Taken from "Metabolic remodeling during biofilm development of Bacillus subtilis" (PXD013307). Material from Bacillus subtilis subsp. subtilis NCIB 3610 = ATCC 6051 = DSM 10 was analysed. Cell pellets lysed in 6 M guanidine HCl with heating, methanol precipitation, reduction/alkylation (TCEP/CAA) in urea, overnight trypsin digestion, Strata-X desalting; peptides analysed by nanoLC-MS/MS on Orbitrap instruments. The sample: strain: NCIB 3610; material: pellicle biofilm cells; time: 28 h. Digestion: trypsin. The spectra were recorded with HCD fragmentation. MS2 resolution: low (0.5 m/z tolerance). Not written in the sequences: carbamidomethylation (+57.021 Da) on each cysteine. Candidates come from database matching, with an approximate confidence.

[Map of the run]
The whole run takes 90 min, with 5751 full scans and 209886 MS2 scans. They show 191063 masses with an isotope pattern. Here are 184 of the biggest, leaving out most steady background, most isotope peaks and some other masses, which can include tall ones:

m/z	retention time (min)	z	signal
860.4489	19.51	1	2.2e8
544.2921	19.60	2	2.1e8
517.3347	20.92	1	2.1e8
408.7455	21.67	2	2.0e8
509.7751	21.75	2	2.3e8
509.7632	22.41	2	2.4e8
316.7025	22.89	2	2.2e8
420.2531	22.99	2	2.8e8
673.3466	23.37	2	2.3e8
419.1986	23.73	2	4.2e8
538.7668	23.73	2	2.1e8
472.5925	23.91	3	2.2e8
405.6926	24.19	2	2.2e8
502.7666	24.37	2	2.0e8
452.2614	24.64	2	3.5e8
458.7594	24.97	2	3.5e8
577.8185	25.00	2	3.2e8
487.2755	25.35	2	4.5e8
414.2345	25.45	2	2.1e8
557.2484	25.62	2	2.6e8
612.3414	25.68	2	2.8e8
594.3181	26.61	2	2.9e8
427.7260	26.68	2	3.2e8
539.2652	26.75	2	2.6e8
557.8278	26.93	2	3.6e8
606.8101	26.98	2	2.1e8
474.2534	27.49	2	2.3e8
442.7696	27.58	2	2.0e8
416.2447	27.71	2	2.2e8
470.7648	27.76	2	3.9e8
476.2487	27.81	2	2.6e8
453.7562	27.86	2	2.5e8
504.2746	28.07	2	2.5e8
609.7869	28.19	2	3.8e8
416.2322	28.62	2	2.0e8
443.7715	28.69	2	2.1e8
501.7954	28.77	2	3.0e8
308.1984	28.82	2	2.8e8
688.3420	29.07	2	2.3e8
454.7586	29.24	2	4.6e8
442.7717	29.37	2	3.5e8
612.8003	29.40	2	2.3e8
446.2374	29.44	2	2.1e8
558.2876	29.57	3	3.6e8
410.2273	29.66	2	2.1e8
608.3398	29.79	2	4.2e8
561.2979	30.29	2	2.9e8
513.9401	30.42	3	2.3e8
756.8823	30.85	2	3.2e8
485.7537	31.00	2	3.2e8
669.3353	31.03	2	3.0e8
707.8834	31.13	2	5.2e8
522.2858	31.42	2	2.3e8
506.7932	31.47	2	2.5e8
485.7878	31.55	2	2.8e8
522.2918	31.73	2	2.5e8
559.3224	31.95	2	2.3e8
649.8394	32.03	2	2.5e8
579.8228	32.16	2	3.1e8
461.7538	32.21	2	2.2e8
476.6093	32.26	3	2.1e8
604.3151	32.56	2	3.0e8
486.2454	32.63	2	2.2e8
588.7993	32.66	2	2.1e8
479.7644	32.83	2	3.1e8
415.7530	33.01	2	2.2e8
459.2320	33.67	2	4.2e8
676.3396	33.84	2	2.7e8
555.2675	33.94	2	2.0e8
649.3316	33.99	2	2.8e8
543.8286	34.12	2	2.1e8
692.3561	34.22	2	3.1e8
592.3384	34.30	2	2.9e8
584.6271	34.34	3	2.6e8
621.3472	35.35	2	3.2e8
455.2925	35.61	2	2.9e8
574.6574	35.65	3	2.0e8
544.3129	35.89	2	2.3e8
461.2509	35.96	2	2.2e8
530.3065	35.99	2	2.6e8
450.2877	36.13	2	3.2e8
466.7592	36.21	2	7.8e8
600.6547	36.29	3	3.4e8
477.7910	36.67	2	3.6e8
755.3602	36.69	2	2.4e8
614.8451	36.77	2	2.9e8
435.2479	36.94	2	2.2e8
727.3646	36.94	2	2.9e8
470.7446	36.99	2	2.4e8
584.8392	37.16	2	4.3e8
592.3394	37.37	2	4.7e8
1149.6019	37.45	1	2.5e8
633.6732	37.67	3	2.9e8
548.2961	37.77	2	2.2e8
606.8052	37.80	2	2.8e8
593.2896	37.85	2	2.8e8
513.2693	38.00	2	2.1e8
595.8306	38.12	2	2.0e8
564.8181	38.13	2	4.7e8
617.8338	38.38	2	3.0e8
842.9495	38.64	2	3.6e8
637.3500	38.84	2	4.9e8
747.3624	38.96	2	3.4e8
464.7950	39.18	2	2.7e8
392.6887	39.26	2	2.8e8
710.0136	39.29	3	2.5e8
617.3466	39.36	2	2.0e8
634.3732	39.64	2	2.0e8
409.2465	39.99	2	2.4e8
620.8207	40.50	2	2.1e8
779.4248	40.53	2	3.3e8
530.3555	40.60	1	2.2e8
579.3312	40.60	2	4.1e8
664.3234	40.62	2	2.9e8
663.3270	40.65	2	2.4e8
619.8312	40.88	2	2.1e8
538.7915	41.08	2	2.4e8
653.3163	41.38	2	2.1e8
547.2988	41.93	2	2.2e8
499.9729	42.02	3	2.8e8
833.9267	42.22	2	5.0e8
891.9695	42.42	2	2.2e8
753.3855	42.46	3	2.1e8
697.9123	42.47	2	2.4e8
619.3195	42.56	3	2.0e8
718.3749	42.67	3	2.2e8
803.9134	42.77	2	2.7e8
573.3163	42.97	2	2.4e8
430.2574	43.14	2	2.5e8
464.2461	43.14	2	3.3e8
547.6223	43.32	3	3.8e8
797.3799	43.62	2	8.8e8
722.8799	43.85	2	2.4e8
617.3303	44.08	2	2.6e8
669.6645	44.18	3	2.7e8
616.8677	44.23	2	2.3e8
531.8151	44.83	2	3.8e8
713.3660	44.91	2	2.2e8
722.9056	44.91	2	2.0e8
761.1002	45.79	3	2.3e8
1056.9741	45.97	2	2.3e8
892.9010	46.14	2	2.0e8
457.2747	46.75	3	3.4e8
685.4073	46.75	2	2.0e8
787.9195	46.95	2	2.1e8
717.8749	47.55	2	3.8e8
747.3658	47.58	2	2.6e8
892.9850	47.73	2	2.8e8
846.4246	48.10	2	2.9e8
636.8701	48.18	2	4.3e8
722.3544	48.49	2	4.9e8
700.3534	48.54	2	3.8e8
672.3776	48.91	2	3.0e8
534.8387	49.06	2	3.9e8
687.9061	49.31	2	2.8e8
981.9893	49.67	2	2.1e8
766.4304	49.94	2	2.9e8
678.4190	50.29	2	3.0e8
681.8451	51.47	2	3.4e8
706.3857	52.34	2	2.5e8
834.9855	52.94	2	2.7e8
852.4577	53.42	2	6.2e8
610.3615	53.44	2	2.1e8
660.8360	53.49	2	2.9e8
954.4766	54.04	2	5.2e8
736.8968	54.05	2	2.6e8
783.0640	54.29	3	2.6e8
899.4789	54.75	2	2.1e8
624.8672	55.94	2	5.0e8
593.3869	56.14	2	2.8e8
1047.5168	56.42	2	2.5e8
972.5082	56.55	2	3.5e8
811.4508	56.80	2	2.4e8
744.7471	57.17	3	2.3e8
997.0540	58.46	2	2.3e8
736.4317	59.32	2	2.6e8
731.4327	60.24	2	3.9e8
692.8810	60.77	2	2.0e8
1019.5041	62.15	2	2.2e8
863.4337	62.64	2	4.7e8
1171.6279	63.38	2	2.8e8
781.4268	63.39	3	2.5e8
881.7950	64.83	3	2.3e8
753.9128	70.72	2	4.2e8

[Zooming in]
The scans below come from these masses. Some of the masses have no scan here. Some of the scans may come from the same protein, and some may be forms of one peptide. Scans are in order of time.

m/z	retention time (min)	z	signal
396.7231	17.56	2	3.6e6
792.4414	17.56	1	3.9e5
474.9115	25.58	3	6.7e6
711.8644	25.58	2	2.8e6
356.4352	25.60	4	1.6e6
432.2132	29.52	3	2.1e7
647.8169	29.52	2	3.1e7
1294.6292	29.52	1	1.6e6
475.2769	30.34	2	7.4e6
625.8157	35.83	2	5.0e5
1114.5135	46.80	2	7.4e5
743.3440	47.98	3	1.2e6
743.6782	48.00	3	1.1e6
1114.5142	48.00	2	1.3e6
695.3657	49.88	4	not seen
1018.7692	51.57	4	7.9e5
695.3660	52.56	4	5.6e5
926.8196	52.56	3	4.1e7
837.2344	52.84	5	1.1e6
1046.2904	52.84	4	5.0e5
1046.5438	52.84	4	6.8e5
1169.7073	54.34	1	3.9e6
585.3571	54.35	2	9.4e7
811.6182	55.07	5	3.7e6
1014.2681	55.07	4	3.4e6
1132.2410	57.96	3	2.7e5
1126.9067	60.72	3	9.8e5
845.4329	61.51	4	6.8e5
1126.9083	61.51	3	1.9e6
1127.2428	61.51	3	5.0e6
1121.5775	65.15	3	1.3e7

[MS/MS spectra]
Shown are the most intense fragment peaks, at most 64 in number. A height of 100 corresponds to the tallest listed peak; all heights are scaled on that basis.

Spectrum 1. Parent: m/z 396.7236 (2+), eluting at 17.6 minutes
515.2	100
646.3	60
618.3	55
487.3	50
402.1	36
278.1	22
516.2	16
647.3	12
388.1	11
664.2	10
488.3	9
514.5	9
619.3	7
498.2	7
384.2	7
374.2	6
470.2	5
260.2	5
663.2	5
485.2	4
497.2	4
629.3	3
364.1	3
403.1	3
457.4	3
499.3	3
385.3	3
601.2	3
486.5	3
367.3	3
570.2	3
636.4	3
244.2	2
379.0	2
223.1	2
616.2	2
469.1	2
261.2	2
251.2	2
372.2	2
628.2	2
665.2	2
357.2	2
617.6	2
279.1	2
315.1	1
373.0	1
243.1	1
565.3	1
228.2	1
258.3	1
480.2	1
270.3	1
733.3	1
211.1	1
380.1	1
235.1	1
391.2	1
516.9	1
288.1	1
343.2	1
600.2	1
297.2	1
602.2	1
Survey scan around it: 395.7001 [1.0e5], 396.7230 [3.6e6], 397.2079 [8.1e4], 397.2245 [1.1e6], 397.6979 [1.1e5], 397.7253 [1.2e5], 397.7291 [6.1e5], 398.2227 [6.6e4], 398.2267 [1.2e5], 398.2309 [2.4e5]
Annotated peaks:
| m/z | ion |
|---|---|
| 278.1 | y(2) +MK |
| 636.4 | y(6) |
| 402.1 | b(4) |
| 515.2 | b(5) +L |
| 646.3 | b(6) +M |
| 384.2 | b(4)-H2O |
| 497.2 | b(5)-H2O |
| 498.2 | b(5)-NH3 |
| 629.3 | b(6)-NH3 |
| 403.1 | b(4) isotope |
| 499.3 | b(5)-NH3 isotope |
| 516.2 | b(5) isotope |
| 647.3 | b(6) isotope |
Rank 1: RASSLMK (near certain, 99%)
Protein: NADPH-dependent reductase BacG (bacG, P39644)

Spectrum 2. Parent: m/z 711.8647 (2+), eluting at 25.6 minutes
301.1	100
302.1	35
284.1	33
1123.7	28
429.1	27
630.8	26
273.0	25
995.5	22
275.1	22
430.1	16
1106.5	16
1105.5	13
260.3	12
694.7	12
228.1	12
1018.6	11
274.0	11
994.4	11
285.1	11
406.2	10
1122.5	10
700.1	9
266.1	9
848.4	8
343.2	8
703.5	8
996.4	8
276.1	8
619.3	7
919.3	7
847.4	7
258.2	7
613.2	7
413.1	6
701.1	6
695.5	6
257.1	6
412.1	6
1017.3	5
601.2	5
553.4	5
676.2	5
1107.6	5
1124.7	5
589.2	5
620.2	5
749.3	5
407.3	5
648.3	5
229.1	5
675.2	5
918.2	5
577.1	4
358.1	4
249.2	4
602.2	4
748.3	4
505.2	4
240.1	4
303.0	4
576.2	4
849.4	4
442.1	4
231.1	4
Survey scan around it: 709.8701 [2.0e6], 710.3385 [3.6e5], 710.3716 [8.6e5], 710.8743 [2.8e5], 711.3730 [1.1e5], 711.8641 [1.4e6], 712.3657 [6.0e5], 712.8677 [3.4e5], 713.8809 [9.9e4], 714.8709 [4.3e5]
Annotated peaks:
| m/z | ion |
|---|---|
| 275.1 | y(2) +KK |
| 406.2 | y(3) +M |
| 505.2 | y(4) +V |
| 619.3 | y(5) +N |
| 748.3 | y(6) +E |
| 847.4 | y(7) +V |
| 994.4 | y(8) +F |
| 1122.5 | y(9) +Q |
| 301.1 | b(2) +YH |
| 429.1 | b(3) +Q |
| 576.2 | b(4) +F |
| 675.2 | b(5) +V |
| 918.2 | b(7) +EN |
| 1017.3 | b(8) +V |
| 257.1 | y(2)-H2O |
| 258.2 | y(2)-NH3 |
| 1105.5 | y(9)-NH3 |
| 284.1 | b(2)-NH3 |
| 412.1 | b(3)-NH3 |
| 273.0 | a(2) |
Rank 1: YHQFVENVMKK (near certain, 99%)
Protein: NADPH-dependent reductase BacG (bacG, P39644)

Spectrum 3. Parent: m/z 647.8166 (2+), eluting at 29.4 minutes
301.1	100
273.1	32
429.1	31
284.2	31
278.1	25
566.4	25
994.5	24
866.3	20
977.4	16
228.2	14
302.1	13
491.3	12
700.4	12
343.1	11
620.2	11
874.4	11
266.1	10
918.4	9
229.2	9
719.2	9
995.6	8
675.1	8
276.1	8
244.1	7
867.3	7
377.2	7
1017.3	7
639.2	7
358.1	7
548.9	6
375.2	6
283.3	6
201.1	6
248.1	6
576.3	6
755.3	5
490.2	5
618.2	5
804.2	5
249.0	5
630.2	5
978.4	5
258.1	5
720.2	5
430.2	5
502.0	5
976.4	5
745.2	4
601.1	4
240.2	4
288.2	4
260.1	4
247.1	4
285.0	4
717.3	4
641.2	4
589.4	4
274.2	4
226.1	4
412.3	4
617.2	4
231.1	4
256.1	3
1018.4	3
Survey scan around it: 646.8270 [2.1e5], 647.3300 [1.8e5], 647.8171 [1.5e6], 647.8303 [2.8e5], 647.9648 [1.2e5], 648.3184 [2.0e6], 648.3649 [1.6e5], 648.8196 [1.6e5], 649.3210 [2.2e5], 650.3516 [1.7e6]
Relative to scan 2, this peptide measures about 128.10 Da lighter. Recurring here: that scan's b(2), b(3), b(4) and b(7). Moved by the same mass: scan 2's y(3) to 278.1 (y(2) here), y(4) to 377.2 (y(3) here), y(5) to 491.3 (y(4) here), y(6) to 620.2 (y(5) here), y(7) to 719.2 (y(6) here).
Annotated peaks:
| m/z | ion |
|---|---|
| 278.1 | y(2) +MK |
| 377.2 | y(3) +V |
| 491.3 | y(4) +N |
| 620.2 | y(5) +E |
| 719.2 | y(6) +V |
| 866.3 | y(7) +F |
| 994.5 | y(8) +Q |
| 566.4 | y(9)^2+ +H |
| 301.1 | b(2) +YH |
| 429.1 | b(3) +Q |
| 576.3 | b(4) +F |
| 918.4 | b(7) +VEN |
| 260.1 | y(2)-H2O |
| 976.4 | y(8)-H2O |
| 977.4 | y(8)-NH3 |
| 412.3 | b(3)-NH3 |
| 273.1 | a(2) |
| 430.2 | b(3) isotope |
| 720.2 | y(6) isotope |
| 867.3 | y(7) isotope |
| 978.4 | y(8)-NH3 isotope |
| 995.6 | y(8) isotope |
Rank 1: YHQFVENVMK (near certain, 99%)
Protein: NADPH-dependent reductase BacG (bacG, P39644)

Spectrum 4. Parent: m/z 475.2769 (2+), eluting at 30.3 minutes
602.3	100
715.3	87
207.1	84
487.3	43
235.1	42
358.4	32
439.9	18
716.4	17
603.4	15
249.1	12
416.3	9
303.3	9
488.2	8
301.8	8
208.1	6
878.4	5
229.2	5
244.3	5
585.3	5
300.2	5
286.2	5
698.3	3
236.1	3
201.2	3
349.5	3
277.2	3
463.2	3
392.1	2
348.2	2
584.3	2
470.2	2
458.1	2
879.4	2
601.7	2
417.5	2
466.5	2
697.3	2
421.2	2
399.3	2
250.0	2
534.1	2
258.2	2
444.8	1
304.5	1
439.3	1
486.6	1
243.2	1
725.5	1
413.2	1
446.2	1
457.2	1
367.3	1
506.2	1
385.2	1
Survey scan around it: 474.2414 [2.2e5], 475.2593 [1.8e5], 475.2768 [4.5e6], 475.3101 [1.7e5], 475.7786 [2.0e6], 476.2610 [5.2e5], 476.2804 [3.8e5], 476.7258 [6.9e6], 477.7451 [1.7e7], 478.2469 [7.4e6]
Annotated peaks:
| m/z | ion |
|---|---|
| 303.3 | y(2) +KR |
| 416.3 | y(3) +I |
| 487.3 | y(4) +A |
| 244.3 | y(4)^2+ |
| 602.3 | y(5) +D |
| 301.8 | y(5)^2+ |
| 715.3 | y(6) +I |
| 358.4 | y(6)^2+ |
| 878.4 | y(7) +Y |
| 439.9 | y(7)^2+ |
| 235.1 | b(2) +AY |
| 348.2 | b(3) +I |
| 463.2 | b(4) +D |
| 286.2 | y(2)-NH3 |
| 470.2 | y(4)-NH3 |
| 584.3 | y(5)-H2O |
| 585.3 | y(5)-NH3 |
| 698.3 | y(6)-NH3 |
| 207.1 | a(2) |
| 417.5 | y(3) isotope |
| 488.2 | y(4) isotope |
| 603.4 | y(5) isotope |
| 716.4 | y(6) isotope |
| 879.4 | y(7) isotope |
Rank 1: AYIDAIKR (near certain, 99%)
Protein: NADPH-dependent reductase BacG (bacG, P39644)

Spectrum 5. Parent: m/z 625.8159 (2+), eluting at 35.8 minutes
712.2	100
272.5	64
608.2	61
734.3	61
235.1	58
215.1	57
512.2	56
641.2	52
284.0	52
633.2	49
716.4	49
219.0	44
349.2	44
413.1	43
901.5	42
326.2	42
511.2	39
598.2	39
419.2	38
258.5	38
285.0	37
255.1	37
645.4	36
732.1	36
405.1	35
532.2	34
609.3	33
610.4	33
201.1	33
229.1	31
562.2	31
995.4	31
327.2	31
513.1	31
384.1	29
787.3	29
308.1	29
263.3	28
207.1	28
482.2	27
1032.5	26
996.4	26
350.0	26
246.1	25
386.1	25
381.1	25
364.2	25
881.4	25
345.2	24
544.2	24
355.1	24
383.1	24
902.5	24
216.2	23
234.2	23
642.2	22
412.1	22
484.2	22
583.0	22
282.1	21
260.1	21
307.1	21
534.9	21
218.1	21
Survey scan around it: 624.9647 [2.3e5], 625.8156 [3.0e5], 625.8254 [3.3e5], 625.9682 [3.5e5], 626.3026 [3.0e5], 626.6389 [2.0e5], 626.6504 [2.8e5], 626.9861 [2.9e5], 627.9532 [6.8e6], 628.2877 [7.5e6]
Annotated peaks:
| m/z | ion |
|---|---|
| 234.2 | y(2) +SK |
| 419.2 | y(4) +NA |
| 532.2 | y(5) +I |
| 645.4 | y(6) +L |
| 716.4 | y(7) +A |
| 787.3 | y(8) +A |
| 901.5 | y(9) +N |
| 1032.5 | y(10) +M |
| 219.0 | b(2) +SM |
| 902.5 | y(9) isotope |
Rank 1: SMMNAALINASK (near certain, 99%)
Protein: NADPH-dependent reductase BacG (bacG, P39644)

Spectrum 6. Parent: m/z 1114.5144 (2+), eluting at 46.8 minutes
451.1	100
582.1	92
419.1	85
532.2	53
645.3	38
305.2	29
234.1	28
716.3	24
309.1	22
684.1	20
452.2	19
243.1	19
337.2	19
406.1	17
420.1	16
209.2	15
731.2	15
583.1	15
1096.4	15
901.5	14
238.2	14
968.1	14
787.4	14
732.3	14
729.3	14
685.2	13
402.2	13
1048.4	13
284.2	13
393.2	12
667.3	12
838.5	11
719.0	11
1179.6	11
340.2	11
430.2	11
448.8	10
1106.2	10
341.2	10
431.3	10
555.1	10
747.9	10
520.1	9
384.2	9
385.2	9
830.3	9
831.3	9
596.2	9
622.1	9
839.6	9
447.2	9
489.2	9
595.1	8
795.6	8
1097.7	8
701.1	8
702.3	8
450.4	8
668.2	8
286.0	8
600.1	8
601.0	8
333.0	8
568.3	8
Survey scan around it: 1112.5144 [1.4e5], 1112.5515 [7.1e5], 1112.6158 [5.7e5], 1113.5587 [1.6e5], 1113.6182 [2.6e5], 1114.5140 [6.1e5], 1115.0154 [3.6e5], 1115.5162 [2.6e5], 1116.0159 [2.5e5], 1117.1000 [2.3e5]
Against scan 5, this peptide measures about 977.40 Da heavier. Recurring here: scan 5's y(2), y(4), y(5), y(6), y(7), y(8) and y(9).
Annotated peaks:
| m/z | ion |
|---|---|
| 234.1 | y(2) +SK |
| 305.2 | y(3) +A |
| 419.1 | y(4) +N |
| 532.2 | y(5) +I |
| 645.3 | y(6) +L |
| 716.3 | y(7) +A |
| 787.4 | y(8) +A |
| 901.5 | y(9) +N |
| 1048.4 | y(10) +M(+15.99) |
| 1179.6 | y(11) +M |
| 600.1 | b(6) |
| 402.2 | y(4)-NH3 |
| 451.1 | b(5)-H2O |
| 582.1 | b(6)-H2O |
| 729.3 | b(7)-H2O |
| 830.3 | b(8)-H2O |
| 420.1 | y(4) isotope |
Rank 1: EPGANMFTNSMM(+15.99)NAALINASK (likely, 80%); else EPGANMFTNSM(+15.99)MNAALINASK (long shot, 15%)
Protein: NADPH-dependent reductase BacG (bacG, P39644)

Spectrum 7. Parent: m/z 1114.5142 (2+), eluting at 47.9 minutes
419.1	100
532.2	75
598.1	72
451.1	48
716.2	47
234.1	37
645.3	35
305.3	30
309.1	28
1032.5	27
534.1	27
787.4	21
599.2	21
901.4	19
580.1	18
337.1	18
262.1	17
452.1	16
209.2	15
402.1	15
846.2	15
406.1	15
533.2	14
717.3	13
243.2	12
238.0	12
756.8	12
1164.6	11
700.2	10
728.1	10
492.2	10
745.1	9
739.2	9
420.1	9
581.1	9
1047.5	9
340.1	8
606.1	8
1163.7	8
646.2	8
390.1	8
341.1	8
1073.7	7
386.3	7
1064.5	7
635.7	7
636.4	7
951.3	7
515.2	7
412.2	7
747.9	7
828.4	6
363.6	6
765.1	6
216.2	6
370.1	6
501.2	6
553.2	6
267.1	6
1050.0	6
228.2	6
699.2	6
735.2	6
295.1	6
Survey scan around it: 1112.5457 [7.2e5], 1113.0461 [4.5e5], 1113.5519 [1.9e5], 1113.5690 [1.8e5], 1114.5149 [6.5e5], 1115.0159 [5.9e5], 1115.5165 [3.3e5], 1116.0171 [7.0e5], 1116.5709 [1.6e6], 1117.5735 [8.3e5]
Compared with scan 5, this peptide measures about 977.40 Da heavier. Recurring here: that scan's y(2), y(4), y(5), y(6), y(7), y(8), y(9) and y(10).
Annotated peaks:
| m/z | ion |
|---|---|
| 234.1 | y(2) +SK |
| 305.3 | y(3) +A |
| 419.1 | y(4) +N |
| 532.2 | y(5) +I |
| 645.3 | y(6) +L |
| 716.2 | y(7) +A |
| 787.4 | y(8) +A |
| 901.4 | y(9) +N |
| 1032.5 | y(10) +M |
| 1050.0 | y(20)^2+ |
| 216.2 | y(2)-H2O |
| 402.1 | y(4)-NH3 |
| 515.2 | y(5)-NH3 |
| 337.1 | b(4)-H2O |
| 451.1 | b(5)-H2O |
| 598.1 | b(6)-H2O |
| 745.1 | b(7)-H2O |
| 846.2 | b(8)-H2O |
| 735.2 | a(7) |
| 420.1 | y(4) isotope |
| 533.2 | y(5) isotope |
| 646.2 | y(6) isotope |
| 717.3 | y(7) isotope |
Rank 1: EPGANM(+15.99)FTNSMMNAALINASK (near certain, 99%)
Protein: NADPH-dependent reductase BacG (bacG, P39644)

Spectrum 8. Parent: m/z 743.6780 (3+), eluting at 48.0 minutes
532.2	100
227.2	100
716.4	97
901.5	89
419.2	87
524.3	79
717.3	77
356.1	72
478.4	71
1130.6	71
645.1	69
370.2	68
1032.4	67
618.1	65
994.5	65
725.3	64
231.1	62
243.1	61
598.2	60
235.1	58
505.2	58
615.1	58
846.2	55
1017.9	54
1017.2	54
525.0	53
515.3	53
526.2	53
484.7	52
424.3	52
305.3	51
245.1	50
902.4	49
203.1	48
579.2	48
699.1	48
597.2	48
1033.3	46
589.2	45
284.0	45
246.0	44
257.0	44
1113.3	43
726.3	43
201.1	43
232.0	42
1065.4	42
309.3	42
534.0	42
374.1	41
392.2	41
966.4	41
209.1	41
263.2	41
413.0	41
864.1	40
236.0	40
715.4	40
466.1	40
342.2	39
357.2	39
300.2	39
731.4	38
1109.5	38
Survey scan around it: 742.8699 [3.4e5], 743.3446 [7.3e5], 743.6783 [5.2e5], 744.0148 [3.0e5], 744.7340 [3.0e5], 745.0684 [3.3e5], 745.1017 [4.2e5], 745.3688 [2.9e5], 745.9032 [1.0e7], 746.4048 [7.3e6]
Annotated peaks:
| m/z | ion |
|---|---|
| 419.2 | y(4) |
| 532.2 | y(5) +I |
| 716.4 | y(7) +AL |
| 901.5 | y(9) +NA |
| 1065.4 | b(10) |
| 1032.4 | y(10) or b(20)-H2O^2+ |
| 902.4 | y(9) isotope |
Rank 1: EPGANM(+15.99)FTNSMMNAALINASK selected as M+1 (likely, 70%); else EPGANMFTNSM(+15.99)MNAALINASK selected as M+1 (long shot, 15%); else EPGANMFTNSMM(+15.99)NAALINASK selected as M+1 (long shot, 10%)
Protein: NADPH-dependent reductase BacG (bacG, P39644)

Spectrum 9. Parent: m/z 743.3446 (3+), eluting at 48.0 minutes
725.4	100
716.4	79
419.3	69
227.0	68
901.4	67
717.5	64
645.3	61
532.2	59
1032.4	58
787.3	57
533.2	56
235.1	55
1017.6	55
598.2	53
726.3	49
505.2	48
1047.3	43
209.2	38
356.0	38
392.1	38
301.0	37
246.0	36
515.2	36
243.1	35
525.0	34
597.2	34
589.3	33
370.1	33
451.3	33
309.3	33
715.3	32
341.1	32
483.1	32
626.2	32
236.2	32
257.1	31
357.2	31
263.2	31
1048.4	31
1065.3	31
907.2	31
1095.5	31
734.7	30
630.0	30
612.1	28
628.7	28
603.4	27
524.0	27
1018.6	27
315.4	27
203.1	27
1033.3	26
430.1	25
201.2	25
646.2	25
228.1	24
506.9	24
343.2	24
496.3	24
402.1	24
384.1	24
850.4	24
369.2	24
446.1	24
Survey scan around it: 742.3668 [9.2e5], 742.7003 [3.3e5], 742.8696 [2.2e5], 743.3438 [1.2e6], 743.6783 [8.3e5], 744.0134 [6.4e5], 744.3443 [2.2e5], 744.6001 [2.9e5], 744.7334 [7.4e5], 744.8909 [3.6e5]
Same neutral mass as scan 7, in a different charge state and at about the same time. Shared peaks include that scan's y(4), y(5), y(6), y(7), y(8), y(9) and y(10).
Annotated peaks:
| m/z | ion |
|---|---|
| 419.3 | y(4) |
| 532.2 | y(5) +I |
| 645.3 | y(6) +L |
| 716.4 | y(7) +A |
| 787.3 | y(8) +A |
| 901.4 | y(9) +N |
| 1032.4 | y(10) +M |
| 626.2 | y(12)^2+ +SM |
| 227.0 | b(2) +EP |
| 1065.3 | b(10) |
| 402.1 | y(4)-NH3 |
| 524.0 | b(10)-H2O^2+ |
| 646.2 | y(6) isotope |
| 1033.3 | y(10) isotope |
Rank 1: EPGANM(+15.99)FTNSMMNAALINASK (very likely, 90%); else EPGANMFTNSMM(+15.99)NAALINASK (long shot, 5%)
Protein: NADPH-dependent reductase BacG (bacG, P39644)

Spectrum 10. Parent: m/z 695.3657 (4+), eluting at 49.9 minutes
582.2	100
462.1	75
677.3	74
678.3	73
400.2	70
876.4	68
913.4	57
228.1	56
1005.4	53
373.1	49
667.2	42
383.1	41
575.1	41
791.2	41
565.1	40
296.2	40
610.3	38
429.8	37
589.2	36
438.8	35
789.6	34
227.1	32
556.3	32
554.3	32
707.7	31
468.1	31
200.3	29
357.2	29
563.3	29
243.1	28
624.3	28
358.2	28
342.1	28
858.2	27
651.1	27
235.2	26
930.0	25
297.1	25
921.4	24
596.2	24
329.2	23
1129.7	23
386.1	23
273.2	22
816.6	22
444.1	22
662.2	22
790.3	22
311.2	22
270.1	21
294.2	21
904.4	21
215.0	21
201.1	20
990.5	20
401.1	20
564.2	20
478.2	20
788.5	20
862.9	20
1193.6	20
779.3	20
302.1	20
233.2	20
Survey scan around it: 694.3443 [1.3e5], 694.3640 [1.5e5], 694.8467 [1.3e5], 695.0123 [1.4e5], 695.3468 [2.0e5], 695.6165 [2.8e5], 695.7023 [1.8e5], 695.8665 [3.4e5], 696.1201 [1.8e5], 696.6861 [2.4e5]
Annotated peaks:
| m/z | ion |
|---|---|
| 462.1 | y(4) |
| 575.1 | y(5) +I |
| 779.3 | y(7) +GF |
| 876.4 | y(8) +P |
| 438.8 | y(8)^2+ |
| 990.5 | y(9) +N |
| 789.6 | y(14)^2+ |
| 228.1 | b(2) +NI |
| 556.3 | b(5) +SIQ |
| 444.1 | y(4)-H2O |
Rank 1: NISIQLAPHNITVNCLNPGFIATDR (very likely, 90%)
Protein: NADPH-dependent reductase BacG (bacG, P39644)

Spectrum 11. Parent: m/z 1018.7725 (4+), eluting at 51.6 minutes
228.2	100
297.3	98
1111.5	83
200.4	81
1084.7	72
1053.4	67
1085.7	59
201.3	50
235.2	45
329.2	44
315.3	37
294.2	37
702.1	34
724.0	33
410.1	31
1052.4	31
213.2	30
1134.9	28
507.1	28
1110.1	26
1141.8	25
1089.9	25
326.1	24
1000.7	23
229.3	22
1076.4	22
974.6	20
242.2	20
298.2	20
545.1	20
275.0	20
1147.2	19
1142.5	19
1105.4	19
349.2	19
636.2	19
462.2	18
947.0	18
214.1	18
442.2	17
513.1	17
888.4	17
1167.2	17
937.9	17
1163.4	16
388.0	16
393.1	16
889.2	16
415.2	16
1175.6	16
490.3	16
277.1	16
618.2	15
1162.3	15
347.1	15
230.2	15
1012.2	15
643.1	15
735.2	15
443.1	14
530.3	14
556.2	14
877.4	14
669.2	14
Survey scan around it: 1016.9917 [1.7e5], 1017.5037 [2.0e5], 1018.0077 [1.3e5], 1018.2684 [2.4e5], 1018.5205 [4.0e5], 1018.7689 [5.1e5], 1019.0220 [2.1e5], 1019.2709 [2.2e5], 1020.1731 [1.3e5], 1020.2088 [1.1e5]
Annotated peaks:
| m/z | ion |
|---|---|
| 294.2 | y(2) +M(+15.99)K |
| 393.1 | y(3) +V |
| 507.1 | y(4) +N |
| 636.2 | y(5) +E |
| 735.2 | y(6) +V |
| 1084.7 | y(18)^2+ |
| 1141.8 | y(19)^2+ +N |
| 1134.9 | y(29)^3+ |
| 228.2 | b(2) +NI |
| 315.3 | b(3) +S |
| 556.2 | b(5) +IQ |
| 974.6 | b(9) |
| 545.1 | b(10)^2+ +N |
| 1000.7 | b(18)^2+ |
| 277.1 | y(2)-NH3 |
| 490.3 | y(4)-NH3 |
| 297.3 | b(3)-H2O |
Rank 1: NISIQLAPHNITVNCLNPGFIATDRYHQFVENVM(+15.99)K selected as M+2 (likely, 80%)
Protein: NADPH-dependent reductase BacG (bacG, P39644), if the peptide is right

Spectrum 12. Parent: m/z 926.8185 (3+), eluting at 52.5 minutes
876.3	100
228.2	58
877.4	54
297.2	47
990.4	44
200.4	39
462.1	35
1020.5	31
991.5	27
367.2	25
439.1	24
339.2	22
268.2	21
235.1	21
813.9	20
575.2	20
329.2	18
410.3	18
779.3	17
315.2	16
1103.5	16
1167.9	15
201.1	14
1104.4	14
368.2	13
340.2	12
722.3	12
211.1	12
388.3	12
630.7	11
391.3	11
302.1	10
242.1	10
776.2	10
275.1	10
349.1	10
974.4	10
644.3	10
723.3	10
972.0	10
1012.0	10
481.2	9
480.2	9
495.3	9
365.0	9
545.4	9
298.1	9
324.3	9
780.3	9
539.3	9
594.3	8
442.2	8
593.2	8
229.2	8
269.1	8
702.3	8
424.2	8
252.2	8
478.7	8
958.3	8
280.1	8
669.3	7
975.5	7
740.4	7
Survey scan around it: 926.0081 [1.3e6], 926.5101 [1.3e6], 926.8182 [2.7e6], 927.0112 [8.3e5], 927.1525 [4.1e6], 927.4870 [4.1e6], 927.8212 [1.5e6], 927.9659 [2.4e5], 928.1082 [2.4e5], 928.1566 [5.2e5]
Same neutral mass as scan 10, in a different charge state, but 3 min later. Shared peaks include that scan's b(2), y(4), y(5), y(7), y(8) and y(9).
Annotated peaks:
| m/z | ion |
|---|---|
| 391.3 | y(3) +TDR |
| 462.1 | y(4) +A |
| 575.2 | y(5) +I |
| 722.3 | y(6) +F |
| 779.3 | y(7) +G |
| 876.3 | y(8) +P |
| 990.4 | y(9) +N |
| 1103.5 | y(10) +L |
| 228.2 | b(2) +NI |
| 315.2 | b(3) +S |
| 669.3 | b(6) +IQL |
| 740.4 | b(7) +A |
| 974.4 | b(9) +PH |
| 297.2 | b(3)-H2O |
| 478.7 | b(9)-H2O^2+ |
| 780.3 | y(7) isotope |
| 877.4 | y(8) isotope |
| 975.5 | b(9) isotope |
| 991.5 | y(9) isotope |
Rank 1: NISIQLAPHNITVNCLNPGFIATDR (near certain, 99%)
Protein: NADPH-dependent reductase BacG (bacG, P39644)

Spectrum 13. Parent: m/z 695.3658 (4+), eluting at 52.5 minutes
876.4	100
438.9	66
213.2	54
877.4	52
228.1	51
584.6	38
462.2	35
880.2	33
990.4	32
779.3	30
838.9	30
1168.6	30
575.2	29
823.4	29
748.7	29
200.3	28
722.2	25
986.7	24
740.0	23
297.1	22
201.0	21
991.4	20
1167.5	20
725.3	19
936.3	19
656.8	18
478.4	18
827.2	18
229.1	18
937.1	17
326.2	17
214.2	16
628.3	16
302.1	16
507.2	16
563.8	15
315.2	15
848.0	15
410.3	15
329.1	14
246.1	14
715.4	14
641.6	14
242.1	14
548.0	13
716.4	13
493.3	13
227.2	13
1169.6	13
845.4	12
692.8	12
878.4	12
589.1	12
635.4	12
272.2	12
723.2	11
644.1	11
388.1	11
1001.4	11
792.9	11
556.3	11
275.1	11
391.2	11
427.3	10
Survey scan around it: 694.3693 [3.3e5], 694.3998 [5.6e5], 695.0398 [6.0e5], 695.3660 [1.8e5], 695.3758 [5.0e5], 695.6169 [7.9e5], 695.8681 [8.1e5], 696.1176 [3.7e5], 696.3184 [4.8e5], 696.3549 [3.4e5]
Same precursor as scan 10, but 3 min later. Shared peaks include that scan's b(2), b(5), y(4), y(5), y(7), y(8), y(8)^2+ and y(9).
Annotated peaks:
| m/z | ion |
|---|---|
| 391.2 | y(3) +TDR |
| 462.2 | y(4) +A |
| 575.2 | y(5) +I |
| 722.2 | y(6) +F |
| 779.3 | y(7) +G |
| 876.4 | y(8) +P |
| 438.9 | y(8)^2+ |
| 990.4 | y(9) +N |
| 228.1 | b(2) +NI |
| 315.2 | b(3) +S |
| 556.3 | b(5) +IQ |
| 838.9 | b(15)^2+ |
| 723.2 | y(6) isotope |
| 877.4 | y(8) isotope |
| 991.4 | y(9) isotope |
Rank 1: NISIQLAPHNITVNCLNPGFIATDR (near certain, 99%)
Protein: NADPH-dependent reductase BacG (bacG, P39644)

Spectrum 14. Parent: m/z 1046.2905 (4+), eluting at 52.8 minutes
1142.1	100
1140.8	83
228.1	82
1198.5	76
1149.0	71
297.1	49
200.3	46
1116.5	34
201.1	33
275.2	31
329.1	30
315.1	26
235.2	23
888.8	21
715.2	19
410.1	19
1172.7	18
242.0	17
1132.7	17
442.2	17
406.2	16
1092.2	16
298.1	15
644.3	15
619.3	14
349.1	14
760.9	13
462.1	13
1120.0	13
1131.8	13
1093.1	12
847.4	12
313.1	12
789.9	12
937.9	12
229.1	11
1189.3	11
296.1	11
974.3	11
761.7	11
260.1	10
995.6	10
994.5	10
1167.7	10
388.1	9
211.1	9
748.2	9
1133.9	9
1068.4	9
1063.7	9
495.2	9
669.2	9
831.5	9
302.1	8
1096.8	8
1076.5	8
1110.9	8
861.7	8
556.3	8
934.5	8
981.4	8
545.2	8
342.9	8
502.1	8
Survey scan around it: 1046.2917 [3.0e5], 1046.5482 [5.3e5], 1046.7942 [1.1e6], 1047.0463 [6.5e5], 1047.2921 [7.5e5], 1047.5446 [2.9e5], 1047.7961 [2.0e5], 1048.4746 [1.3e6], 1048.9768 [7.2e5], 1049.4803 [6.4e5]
Against scan 13, the neutral mass is about 1403.70 Da heavier. The peaks in common include scan 13's b(2), b(3) and b(5). Shifted by that mass, divided by the ion's charge: scan 13's y(8)^2+ to 1140.8 (y(19)^2+ here).
Annotated peaks:
| m/z | ion |
|---|---|
| 275.2 | y(2) +KK |
| 406.2 | y(3) +M |
| 619.3 | y(5) +NV |
| 748.2 | y(6) +E |
| 847.4 | y(7) +V |
| 994.5 | y(8) +F |
| 789.9 | y(12)^2+ |
| 1092.2 | y(18)^2+ |
| 1140.8 | y(19)^2+ +P |
| 760.9 | y(19)^3+ |
| 228.1 | b(2) +NI |
| 315.1 | b(3) +S |
| 556.3 | b(5) +IQ |
| 545.2 | b(10)^2+ |
| 211.1 | b(2)-NH3 |
| 297.1 | b(3)-H2O |
| 1063.7 | y(17)^2+ or b(28)^3+ |
Rank 1: NISIQLAPHNITVNCLNPGFIATDRYHQFVENVMKK (very likely, 90%)
Protein: NADPH-dependent reductase BacG (bacG, P39644)

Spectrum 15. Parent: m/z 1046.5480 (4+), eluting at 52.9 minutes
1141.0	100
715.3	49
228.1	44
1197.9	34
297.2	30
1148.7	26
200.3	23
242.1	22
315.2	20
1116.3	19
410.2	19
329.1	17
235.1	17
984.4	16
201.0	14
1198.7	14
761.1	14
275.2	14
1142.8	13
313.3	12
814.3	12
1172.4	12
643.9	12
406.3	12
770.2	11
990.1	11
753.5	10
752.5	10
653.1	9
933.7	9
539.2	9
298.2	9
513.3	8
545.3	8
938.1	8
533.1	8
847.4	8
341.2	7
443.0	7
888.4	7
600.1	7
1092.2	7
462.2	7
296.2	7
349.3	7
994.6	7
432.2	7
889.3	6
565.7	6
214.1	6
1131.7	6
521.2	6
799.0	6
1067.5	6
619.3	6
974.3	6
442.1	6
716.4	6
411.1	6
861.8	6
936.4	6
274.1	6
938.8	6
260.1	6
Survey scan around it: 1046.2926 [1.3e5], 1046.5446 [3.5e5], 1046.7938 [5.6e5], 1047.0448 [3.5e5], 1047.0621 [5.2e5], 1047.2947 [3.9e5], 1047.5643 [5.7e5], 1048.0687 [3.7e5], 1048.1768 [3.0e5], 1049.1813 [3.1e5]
Annotated peaks:
| m/z | ion |
|---|---|
| 275.2 | y(2) +KK |
| 406.3 | y(3) +M |
| 619.3 | y(5) +NV |
| 994.6 | y(8) +FVE |
| 933.7 | y(15)^2+ |
| 990.1 | y(16)^2+ +I |
| 1092.2 | y(18)^2+ +GF |
| 1141.0 | y(19)^2+ +P |
| 761.1 | y(19)^3+ |
| 1197.9 | y(20)^2+ +N |
| 1116.3 | y(28)^3+ |
| 228.1 | b(2) +NI |
| 315.2 | b(3) +S |
| 297.2 | b(3)-H2O |
| 410.2 | b(4)-H2O |
| 539.2 | b(5)-NH3 |
| 411.1 | b(4)-H2O isotope |
Rank 1: NISIQLAPHNITVNCLNPGFIATDRYHQFVENVMKK selected as M+1 (likely, 70%); else NISIQLAPHN(+0.98)ITVNCLNPGFIATDRYHQFVENVMKK (long shot, 5%); else NISIQLAPHNITVNCLN(+0.98)PGFIATDRYHQFVENVMKK (long shot, 5%)
Protein: NADPH-dependent reductase BacG (bacG, P39644)

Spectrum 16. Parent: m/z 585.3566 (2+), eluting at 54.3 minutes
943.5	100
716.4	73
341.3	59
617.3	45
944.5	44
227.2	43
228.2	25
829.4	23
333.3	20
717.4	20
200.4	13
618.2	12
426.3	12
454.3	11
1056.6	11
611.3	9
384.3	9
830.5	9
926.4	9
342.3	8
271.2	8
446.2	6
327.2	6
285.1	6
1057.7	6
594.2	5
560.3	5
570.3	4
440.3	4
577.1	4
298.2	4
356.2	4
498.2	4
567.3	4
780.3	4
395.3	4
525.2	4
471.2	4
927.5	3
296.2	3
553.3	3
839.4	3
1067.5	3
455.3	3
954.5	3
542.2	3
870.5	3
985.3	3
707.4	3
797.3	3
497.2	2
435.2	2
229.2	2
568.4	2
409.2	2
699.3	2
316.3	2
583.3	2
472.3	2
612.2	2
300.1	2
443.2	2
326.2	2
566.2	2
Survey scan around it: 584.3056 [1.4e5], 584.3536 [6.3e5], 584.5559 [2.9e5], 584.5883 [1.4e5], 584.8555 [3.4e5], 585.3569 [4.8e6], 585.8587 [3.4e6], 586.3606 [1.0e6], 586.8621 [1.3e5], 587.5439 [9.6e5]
Annotated peaks:
| m/z | ion |
|---|---|
| 333.3 | y(2) +WK |
| 446.2 | y(3) +L |
| 560.3 | y(4) +N |
| 617.3 | y(5) +G |
| 716.4 | y(6) +V |
| 829.4 | y(7) +I |
| 943.5 | y(8) +N |
| 1056.6 | y(9) +I |
| 227.2 | b(2) +II |
| 341.3 | b(3) +N |
| 454.3 | b(4) +I |
| 553.3 | b(5) +V |
| 542.2 | y(4)-H2O |
| 699.3 | y(6)-NH3 |
| 926.4 | y(8)-NH3 |
| 707.4 | b(7)-NH3 |
| 426.3 | a(4) |
| 455.3 | b(4) isotope |
| 618.2 | y(5) isotope |
| 717.4 | y(6) isotope |
| 830.5 | y(7) isotope |
| 927.5 | y(8)-NH3 isotope |
| 944.5 | y(8) isotope |
| 1057.7 | y(9) isotope |
Rank 1: IINIVGNLWK (near certain, 99%)
Protein: NADPH-dependent reductase BacG (bacG, P39644)

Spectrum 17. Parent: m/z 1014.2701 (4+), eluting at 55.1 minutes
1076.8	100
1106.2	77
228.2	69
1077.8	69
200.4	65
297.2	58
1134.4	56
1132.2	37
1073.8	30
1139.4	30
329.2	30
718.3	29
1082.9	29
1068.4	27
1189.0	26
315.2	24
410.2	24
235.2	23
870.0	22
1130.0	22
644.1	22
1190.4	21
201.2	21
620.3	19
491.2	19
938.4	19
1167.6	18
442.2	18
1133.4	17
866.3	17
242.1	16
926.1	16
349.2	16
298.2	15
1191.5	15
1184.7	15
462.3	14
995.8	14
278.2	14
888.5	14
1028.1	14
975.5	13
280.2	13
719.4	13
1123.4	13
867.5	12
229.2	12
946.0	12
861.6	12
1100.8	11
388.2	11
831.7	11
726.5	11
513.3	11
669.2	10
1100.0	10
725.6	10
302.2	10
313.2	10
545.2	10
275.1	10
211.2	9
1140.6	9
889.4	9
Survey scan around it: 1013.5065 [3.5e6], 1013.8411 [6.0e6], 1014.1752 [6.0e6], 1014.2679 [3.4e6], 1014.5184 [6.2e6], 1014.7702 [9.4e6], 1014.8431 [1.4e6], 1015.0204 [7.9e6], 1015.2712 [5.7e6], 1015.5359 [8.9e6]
Compared with scan 14, this peptide measures about 128.08 Da lighter. Shared peaks include scan 14's b(2) and b(3). Shifted by that mass, divided by the ion's charge: scan 14's y(3) to 278.2 (y(2) here), y(5) to 491.2 (y(4) here), y(6) to 620.3 (y(5) here), y(8) to 866.3 (y(7) here), y(18)^2+ to 1028.1 (y(17)^2+ here).
Annotated peaks:
| m/z | ion |
|---|---|
| 278.2 | y(2) +MK |
| 491.2 | y(4) +NV |
| 620.3 | y(5) +E |
| 866.3 | y(7) +FV |
| 926.1 | y(15)^2+ |
| 1028.1 | y(17)^2+ +GF |
| 1076.8 | y(18)^2+ +P |
| 718.3 | y(18)^3+ |
| 1190.4 | y(20)^2+ +LN |
| 228.2 | b(2) +NI |
| 315.2 | b(3) +S |
| 669.2 | b(6) +IQL |
| 297.2 | b(3)-H2O |
| 410.2 | b(4)-H2O |
| 1184.7 | b(11)-NH3 |
| 200.4 | a(2) |
Rank 1: NISIQLAPHNITVNCLNPGFIATDRYHQFVENVMK (very likely, 90%)
Protein: NADPH-dependent reductase BacG (bacG, P39644)

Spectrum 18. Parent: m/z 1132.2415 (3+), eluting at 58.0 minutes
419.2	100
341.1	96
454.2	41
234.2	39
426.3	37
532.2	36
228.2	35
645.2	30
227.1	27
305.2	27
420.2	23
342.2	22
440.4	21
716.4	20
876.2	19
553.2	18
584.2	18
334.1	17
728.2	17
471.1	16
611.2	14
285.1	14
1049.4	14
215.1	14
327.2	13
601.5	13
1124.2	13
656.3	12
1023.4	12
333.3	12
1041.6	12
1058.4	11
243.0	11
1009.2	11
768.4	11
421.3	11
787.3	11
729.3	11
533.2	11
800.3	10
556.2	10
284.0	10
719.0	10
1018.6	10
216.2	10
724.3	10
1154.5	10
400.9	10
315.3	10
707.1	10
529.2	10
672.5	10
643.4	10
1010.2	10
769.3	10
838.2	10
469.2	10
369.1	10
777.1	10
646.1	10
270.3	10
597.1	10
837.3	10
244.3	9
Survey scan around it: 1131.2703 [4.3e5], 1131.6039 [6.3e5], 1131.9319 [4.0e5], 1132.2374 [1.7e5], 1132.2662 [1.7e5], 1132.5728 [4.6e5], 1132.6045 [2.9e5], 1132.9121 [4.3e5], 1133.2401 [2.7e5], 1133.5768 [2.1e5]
Compared with scan 7, this peptide measures about 1166.69 Da heavier. The peaks in common include scan 7's y(2), y(3), y(4), y(5), y(6), y(7) and y(8).
Annotated peaks:
| m/z | ion |
|---|---|
| 234.2 | y(2) +SK |
| 305.2 | y(3) +A |
| 419.2 | y(4) +N |
| 532.2 | y(5) +I |
| 645.2 | y(6) +L |
| 716.4 | y(7) +A |
| 787.3 | y(8) +A |
| 1058.4 | y(20)^2+ |
| 227.1 | b(2) +II |
| 341.1 | b(3) +N |
| 454.2 | b(4) +I |
| 553.2 | b(5) +V |
| 724.3 | b(7) +GN |
| 837.3 | b(8) +L |
| 1023.4 | b(9) +W |
| 876.2 | b(16)^2+ |
| 426.3 | a(4) |
| 420.2 | y(4) isotope |
| 533.2 | y(5) isotope |
| 646.1 | y(6) isotope |
Rank 1: IINIVGNLWKEPGANMFTNSM(+15.99)M(+15.99)NAALINASK (likely, 65%); else IINIVGNLWKEPGANM(+15.99)FTNSM(+15.99)MNAALINASK (long shot, 20%); else IINIVGNLWKEPGANM(+15.99)FTNSMM(+15.99)NAALINASK (long shot, 15%)
Protein: NADPH-dependent reductase BacG (bacG, P39644)

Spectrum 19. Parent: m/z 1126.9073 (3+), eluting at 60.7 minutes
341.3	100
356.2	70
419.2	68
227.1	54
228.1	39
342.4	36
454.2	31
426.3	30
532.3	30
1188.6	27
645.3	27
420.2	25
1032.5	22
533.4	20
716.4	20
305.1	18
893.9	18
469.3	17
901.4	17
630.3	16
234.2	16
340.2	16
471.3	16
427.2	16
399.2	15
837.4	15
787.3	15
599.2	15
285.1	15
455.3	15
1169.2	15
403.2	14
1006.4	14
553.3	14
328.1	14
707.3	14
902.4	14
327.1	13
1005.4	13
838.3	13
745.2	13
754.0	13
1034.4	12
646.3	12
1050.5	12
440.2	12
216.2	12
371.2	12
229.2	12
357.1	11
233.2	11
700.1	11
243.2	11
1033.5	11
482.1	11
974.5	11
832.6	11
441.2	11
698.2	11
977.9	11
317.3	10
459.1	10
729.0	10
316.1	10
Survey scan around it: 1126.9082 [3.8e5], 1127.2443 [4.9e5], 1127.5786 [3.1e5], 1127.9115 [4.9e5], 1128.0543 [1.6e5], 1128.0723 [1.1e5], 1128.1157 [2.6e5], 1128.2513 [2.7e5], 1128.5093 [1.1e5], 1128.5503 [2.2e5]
Against scan 7, this peptide measures about 1150.69 Da heavier. Recurring here: scan 7's y(3), y(4), y(5), y(6), y(7), y(8), y(9) and y(10).
Annotated peaks:
| m/z | ion |
|---|---|
| 234.2 | y(2) +SK |
| 305.1 | y(3) +A |
| 419.2 | y(4) +N |
| 532.3 | y(5) +I |
| 645.3 | y(6) +L |
| 716.4 | y(7) +A |
| 787.3 | y(8) +A |
| 901.4 | y(9) +N |
| 1032.5 | y(10) +M |
| 227.1 | b(2) +II |
| 341.3 | b(3) +N |
| 454.2 | b(4) +I |
| 553.3 | b(5) +V |
| 837.4 | b(8) +GNL |
| 426.3 | a(4) |
| 420.2 | y(4) isotope |
| 646.3 | y(6) isotope |
| 1033.5 | y(10) isotope |
Rank 1: IINIVGNLWKEPGANMFTNSM(+15.99)MNAALINASK (toss-up, 50%); else IINIVGNLWKEPGANM(+15.99)FTNSMMNAALINASK (long shot, 35%)
Protein: NADPH-dependent reductase BacG (bacG, P39644)

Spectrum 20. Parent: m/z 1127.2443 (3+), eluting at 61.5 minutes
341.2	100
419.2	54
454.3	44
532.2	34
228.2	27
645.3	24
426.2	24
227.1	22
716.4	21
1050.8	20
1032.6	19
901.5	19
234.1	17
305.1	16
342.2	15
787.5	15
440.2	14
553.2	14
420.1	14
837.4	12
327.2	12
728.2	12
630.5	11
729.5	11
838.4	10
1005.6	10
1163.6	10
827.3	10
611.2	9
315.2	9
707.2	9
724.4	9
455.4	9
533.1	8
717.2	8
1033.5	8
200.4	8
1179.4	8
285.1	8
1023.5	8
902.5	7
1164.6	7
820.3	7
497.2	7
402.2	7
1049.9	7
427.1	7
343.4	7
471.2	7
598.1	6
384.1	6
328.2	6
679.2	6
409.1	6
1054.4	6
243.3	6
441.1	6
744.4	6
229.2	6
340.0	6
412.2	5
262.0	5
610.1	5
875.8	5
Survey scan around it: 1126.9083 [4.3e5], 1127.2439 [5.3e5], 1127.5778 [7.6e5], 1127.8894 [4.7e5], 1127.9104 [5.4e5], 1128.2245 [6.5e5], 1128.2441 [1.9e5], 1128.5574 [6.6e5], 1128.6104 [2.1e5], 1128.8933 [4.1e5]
Annotated peaks:
| m/z | ion |
|---|---|
| 234.1 | y(2) +SK |
| 305.1 | y(3) +A |
| 419.2 | y(4) +N |
| 532.2 | y(5) +I |
| 645.3 | y(6) +L |
| 716.4 | y(7) +A |
| 787.5 | y(8) +A |
| 901.5 | y(9) +N |
| 1032.6 | y(10) +M |
| 1163.6 | y(11) +M |
| 1049.9 | y(20)^2+ |
| 227.1 | b(2) +II |
| 341.2 | b(3) +N |
| 454.3 | b(4) +I |
| 553.2 | b(5) +V |
| 724.4 | b(7) +GN |
| 837.4 | b(8) +L |
| 1023.5 | b(9) +W |
| 402.2 | y(4)-NH3 |
| 1005.6 | b(9)-H2O |
| 426.2 | a(4) |
| 420.1 | y(4) isotope |
| 455.4 | b(4) isotope |
| 533.1 | y(5) isotope |
| 717.2 | y(7) isotope |
| 902.5 | y(9) isotope |
| 1033.5 | y(10) isotope |
| 1164.6 | y(11) isotope |
Rank 1: IINIVGNLWKEPGANM(+15.99)FTNSMMNAALINASK selected as M+1 (toss-up, 50%); else IINIVGNLWKEPGANMFTNSM(+15.99)MNAALINASK selected as M+1 (toss-up, 45%)
Protein: NADPH-dependent reductase BacG (bacG, P39644)

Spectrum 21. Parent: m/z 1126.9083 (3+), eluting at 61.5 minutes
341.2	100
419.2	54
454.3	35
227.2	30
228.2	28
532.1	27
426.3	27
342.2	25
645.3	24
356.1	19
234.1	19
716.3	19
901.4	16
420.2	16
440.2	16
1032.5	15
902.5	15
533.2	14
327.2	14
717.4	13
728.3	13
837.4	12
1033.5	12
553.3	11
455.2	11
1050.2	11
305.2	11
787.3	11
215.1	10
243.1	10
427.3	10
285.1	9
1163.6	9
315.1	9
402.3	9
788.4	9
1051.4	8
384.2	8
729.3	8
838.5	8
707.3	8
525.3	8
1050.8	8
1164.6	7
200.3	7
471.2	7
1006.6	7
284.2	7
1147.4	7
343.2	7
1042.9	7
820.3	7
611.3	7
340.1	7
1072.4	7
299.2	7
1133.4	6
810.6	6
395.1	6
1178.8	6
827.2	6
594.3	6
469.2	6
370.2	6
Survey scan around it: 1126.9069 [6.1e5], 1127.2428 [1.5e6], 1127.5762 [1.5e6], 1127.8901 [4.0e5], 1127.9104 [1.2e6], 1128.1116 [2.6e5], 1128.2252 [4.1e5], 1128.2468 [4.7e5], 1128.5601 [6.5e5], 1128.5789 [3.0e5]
Relative to scan 7, the neutral mass is about 1150.69 Da heavier. Shared peaks include scan 7's y(4), y(5), y(6), y(7), y(8), y(9), y(10) and y(20)^2+.
Annotated peaks:
| m/z | ion |
|---|---|
| 234.1 | y(2) +SK |
| 305.2 | y(3) +A |
| 419.2 | y(4) +N |
| 532.1 | y(5) +I |
| 645.3 | y(6) +L |
| 716.3 | y(7) +A |
| 787.3 | y(8) +A |
| 901.4 | y(9) +N |
| 1032.5 | y(10) +M |
| 1163.6 | y(11) +M |
| 1050.2 | y(20)^2+ |
| 227.2 | b(2) +II |
| 341.2 | b(3) +N |
| 454.3 | b(4) +I |
| 553.3 | b(5) +V |
| 837.4 | b(8) +GNL |
| 810.6 | b(15)^2+ |
| 707.3 | b(7)-NH3 |
| 820.3 | b(8)-NH3 |
| 1006.6 | b(9)-NH3 |
| 525.3 | a(5) |
| 420.2 | y(4) isotope |
| 455.2 | b(4) isotope |
| 838.5 | b(8) isotope |
| 1033.5 | y(10) isotope |
| 1164.6 | y(11) isotope |
Rank 1: IINIVGNLWKEPGANM(+15.99)FTNSMMNAALINASK (likely, 75%); else IINIVGNLWKEPGANMFTNSM(+15.99)MNAALINASK (long shot, 20%)
Protein: NADPH-dependent reductase BacG (bacG, P39644)

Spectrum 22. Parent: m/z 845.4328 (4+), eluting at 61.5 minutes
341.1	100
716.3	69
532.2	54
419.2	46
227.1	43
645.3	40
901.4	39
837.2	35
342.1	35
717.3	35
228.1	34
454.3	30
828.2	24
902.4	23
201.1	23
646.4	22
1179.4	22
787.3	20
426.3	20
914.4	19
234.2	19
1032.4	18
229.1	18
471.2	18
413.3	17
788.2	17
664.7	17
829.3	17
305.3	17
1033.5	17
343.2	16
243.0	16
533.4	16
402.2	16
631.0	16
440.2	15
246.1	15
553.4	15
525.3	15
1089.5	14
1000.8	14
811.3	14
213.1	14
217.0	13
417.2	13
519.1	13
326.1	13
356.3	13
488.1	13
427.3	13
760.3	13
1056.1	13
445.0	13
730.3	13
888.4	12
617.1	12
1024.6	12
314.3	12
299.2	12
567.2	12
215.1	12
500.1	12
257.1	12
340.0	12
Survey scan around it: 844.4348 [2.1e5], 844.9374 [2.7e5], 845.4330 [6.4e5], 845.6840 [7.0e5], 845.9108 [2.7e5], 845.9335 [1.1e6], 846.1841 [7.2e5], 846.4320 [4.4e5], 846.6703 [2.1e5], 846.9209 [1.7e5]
Relative to scan 7, this peptide measures about 1150.69 Da heavier. Shared peaks include that scan's y(3), y(4), y(5), y(6), y(7), y(8), y(9) and y(10).
Annotated peaks:
| m/z | ion |
|---|---|
| 234.2 | y(2) +SK |
| 305.3 | y(3) +A |
| 419.2 | y(4) +N |
| 532.2 | y(5) +I |
| 645.3 | y(6) +L |
| 716.3 | y(7) +A |
| 787.3 | y(8) +A |
| 901.4 | y(9) +N |
| 1032.4 | y(10) +M |
| 1179.4 | y(11) +M(+15.99) |
| 227.1 | b(2) +II |
| 341.1 | b(3) +N |
| 454.3 | b(4) +I |
| 553.4 | b(5) +V |
| 837.2 | b(8) +GNL |
| 217.0 | y(2)-NH3 |
| 402.2 | y(4)-NH3 |
| 646.4 | y(6) isotope |
| 717.3 | y(7) isotope |
| 902.4 | y(9) isotope |
Rank 1: IINIVGNLWKEPGANMFTNSM(+15.99)MNAALINASK (toss-up, 50%); else IINIVGNLWKEPGANM(+15.99)FTNSMMNAALINASK (long shot, 35%); else IINIVGNLWKEPGANMFTNSMM(+15.99)NAALINASK (long shot, 10%)
Protein: NADPH-dependent reductase BacG (bacG, P39644)

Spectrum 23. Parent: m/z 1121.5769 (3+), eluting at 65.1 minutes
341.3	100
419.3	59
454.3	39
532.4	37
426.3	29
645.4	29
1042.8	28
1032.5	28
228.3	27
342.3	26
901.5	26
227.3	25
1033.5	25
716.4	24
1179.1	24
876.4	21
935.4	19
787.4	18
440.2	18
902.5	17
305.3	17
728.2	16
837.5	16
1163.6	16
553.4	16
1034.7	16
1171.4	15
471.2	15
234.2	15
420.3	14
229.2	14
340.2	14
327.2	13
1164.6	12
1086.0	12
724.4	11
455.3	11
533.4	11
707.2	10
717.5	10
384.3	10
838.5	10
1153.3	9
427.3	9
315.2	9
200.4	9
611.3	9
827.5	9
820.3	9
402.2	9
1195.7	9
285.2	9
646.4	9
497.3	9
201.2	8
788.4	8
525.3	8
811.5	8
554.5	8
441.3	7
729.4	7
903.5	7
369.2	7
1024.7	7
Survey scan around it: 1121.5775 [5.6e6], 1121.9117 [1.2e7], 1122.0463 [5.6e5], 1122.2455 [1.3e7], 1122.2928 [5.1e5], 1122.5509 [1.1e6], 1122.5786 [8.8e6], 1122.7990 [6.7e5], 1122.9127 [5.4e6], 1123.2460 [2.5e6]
Against scan 5, this peptide measures about 2112.09 Da heavier. The peaks in common include scan 5's y(2), y(4), y(5), y(6), y(7), y(8), y(9) and y(10).
Annotated peaks:
| m/z | ion |
|---|---|
| 234.2 | y(2) +SK |
| 305.3 | y(3) +A |
| 419.3 | y(4) +N |
| 532.4 | y(5) +I |
| 645.4 | y(6) +L |
| 716.4 | y(7) +A |
| 787.4 | y(8) +A |
| 901.5 | y(9) +N |
| 1032.5 | y(10) +M |
| 1163.6 | y(11) +M |
| 227.3 | b(2) +II |
| 341.3 | b(3) +N |
| 454.3 | b(4) +I |
| 553.4 | b(5) +V |
| 724.4 | b(7) +GN |
| 837.5 | b(8) +L |
| 402.2 | y(4)-NH3 |
| 426.3 | a(4) |
| 420.3 | y(4) isotope |
| 455.3 | b(4) isotope |
| 533.4 | y(5) isotope |
| 554.5 | b(5) isotope |
| 646.4 | y(6) isotope |
| 717.5 | y(7) isotope |
| 788.4 | y(8) isotope |
| 838.5 | b(8) isotope |
| 902.5 | y(9) isotope |
| 1164.6 | y(11) isotope |
Rank 1: IINIVGNLWKEPGANMFTNSMMNAALINASK (near certain, 99%)
Protein: NADPH-dependent reductase BacG (bacG, P39644)

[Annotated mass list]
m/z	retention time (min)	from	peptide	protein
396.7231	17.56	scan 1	RASSLMK	bacG
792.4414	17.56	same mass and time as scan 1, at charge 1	RASSLMK	bacG
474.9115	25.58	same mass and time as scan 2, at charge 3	YHQFVENVMKK	bacG
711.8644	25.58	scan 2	YHQFVENVMKK	bacG
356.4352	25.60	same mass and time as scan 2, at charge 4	YHQFVENVMKK	bacG
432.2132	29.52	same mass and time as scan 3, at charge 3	YHQFVENVMK	bacG
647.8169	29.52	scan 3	YHQFVENVMK	bacG
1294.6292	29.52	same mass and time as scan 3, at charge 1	YHQFVENVMK	bacG
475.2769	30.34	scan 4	AYIDAIKR	bacG
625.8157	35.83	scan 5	SMMNAALINASK	bacG
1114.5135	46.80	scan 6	EPGANMFTNSMM(+15.99)NAALINASK (site uncertain)	bacG
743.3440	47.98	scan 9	EPGANM(+15.99)FTNSMMNAALINASK (site uncertain)	bacG
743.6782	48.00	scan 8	EPGANM(+15.99)FTNSMMNAALINASK selected as M+1 (site uncertain)	bacG
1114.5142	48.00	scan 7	EPGANM(+15.99)FTNSMMNAALINASK	bacG
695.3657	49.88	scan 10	NISIQLAPHNITVNCLNPGFIATDR	bacG
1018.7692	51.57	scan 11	NISIQLAPHNITVNCLNPGFIATDRYHQFVENVM(+15.99)K selected as M+2 (uncertain)	bacG, if the peptide is right
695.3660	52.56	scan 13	NISIQLAPHNITVNCLNPGFIATDR	bacG
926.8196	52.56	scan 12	NISIQLAPHNITVNCLNPGFIATDR	bacG
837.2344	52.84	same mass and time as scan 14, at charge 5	NISIQLAPHNITVNCLNPGFIATDRYHQFVENVMKK	bacG
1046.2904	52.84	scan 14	NISIQLAPHNITVNCLNPGFIATDRYHQFVENVMKK	bacG
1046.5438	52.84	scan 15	NISIQLAPHNITVNCLNPGFIATDRYHQFVENVMKK selected as M+1 (uncertain)	bacG
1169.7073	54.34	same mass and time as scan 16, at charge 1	IINIVGNLWK	bacG
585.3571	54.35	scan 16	IINIVGNLWK	bacG
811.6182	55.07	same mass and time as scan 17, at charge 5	NISIQLAPHNITVNCLNPGFIATDRYHQFVENVMK	bacG
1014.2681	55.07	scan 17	NISIQLAPHNITVNCLNPGFIATDRYHQFVENVMK	bacG
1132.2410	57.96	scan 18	IINIVGNLWKEPGANMFTNSM(+15.99)M(+15.99)NAALINASK (site uncertain)	bacG
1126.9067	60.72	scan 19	IINIVGNLWKEPGANMFTNSM(+15.99)MNAALINASK (site uncertain)	bacG
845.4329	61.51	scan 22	IINIVGNLWKEPGANMFTNSM(+15.99)MNAALINASK (site uncertain)	bacG
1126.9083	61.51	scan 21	IINIVGNLWKEPGANM(+15.99)FTNSMMNAALINASK (site uncertain)	bacG
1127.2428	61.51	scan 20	IINIVGNLWKEPGANM(+15.99)FTNSMMNAALINASK selected as M+1 (site uncertain)	bacG
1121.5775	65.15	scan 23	IINIVGNLWKEPGANMFTNSMMNAALINASK	bacG

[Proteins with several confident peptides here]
- Scans 1, 2, 3, 4, 5, 6, 7, 8, 9, 10, 12, 13, 14, 15, 16, 17, 18, 19, 20, 21, 22 and 23: 11 peptides of NADPH-dependent reductase BacG (bacG, P39644). These scans cover residues 116-129 and 136-202 of its 259 residues. Scan 11 may belong here too.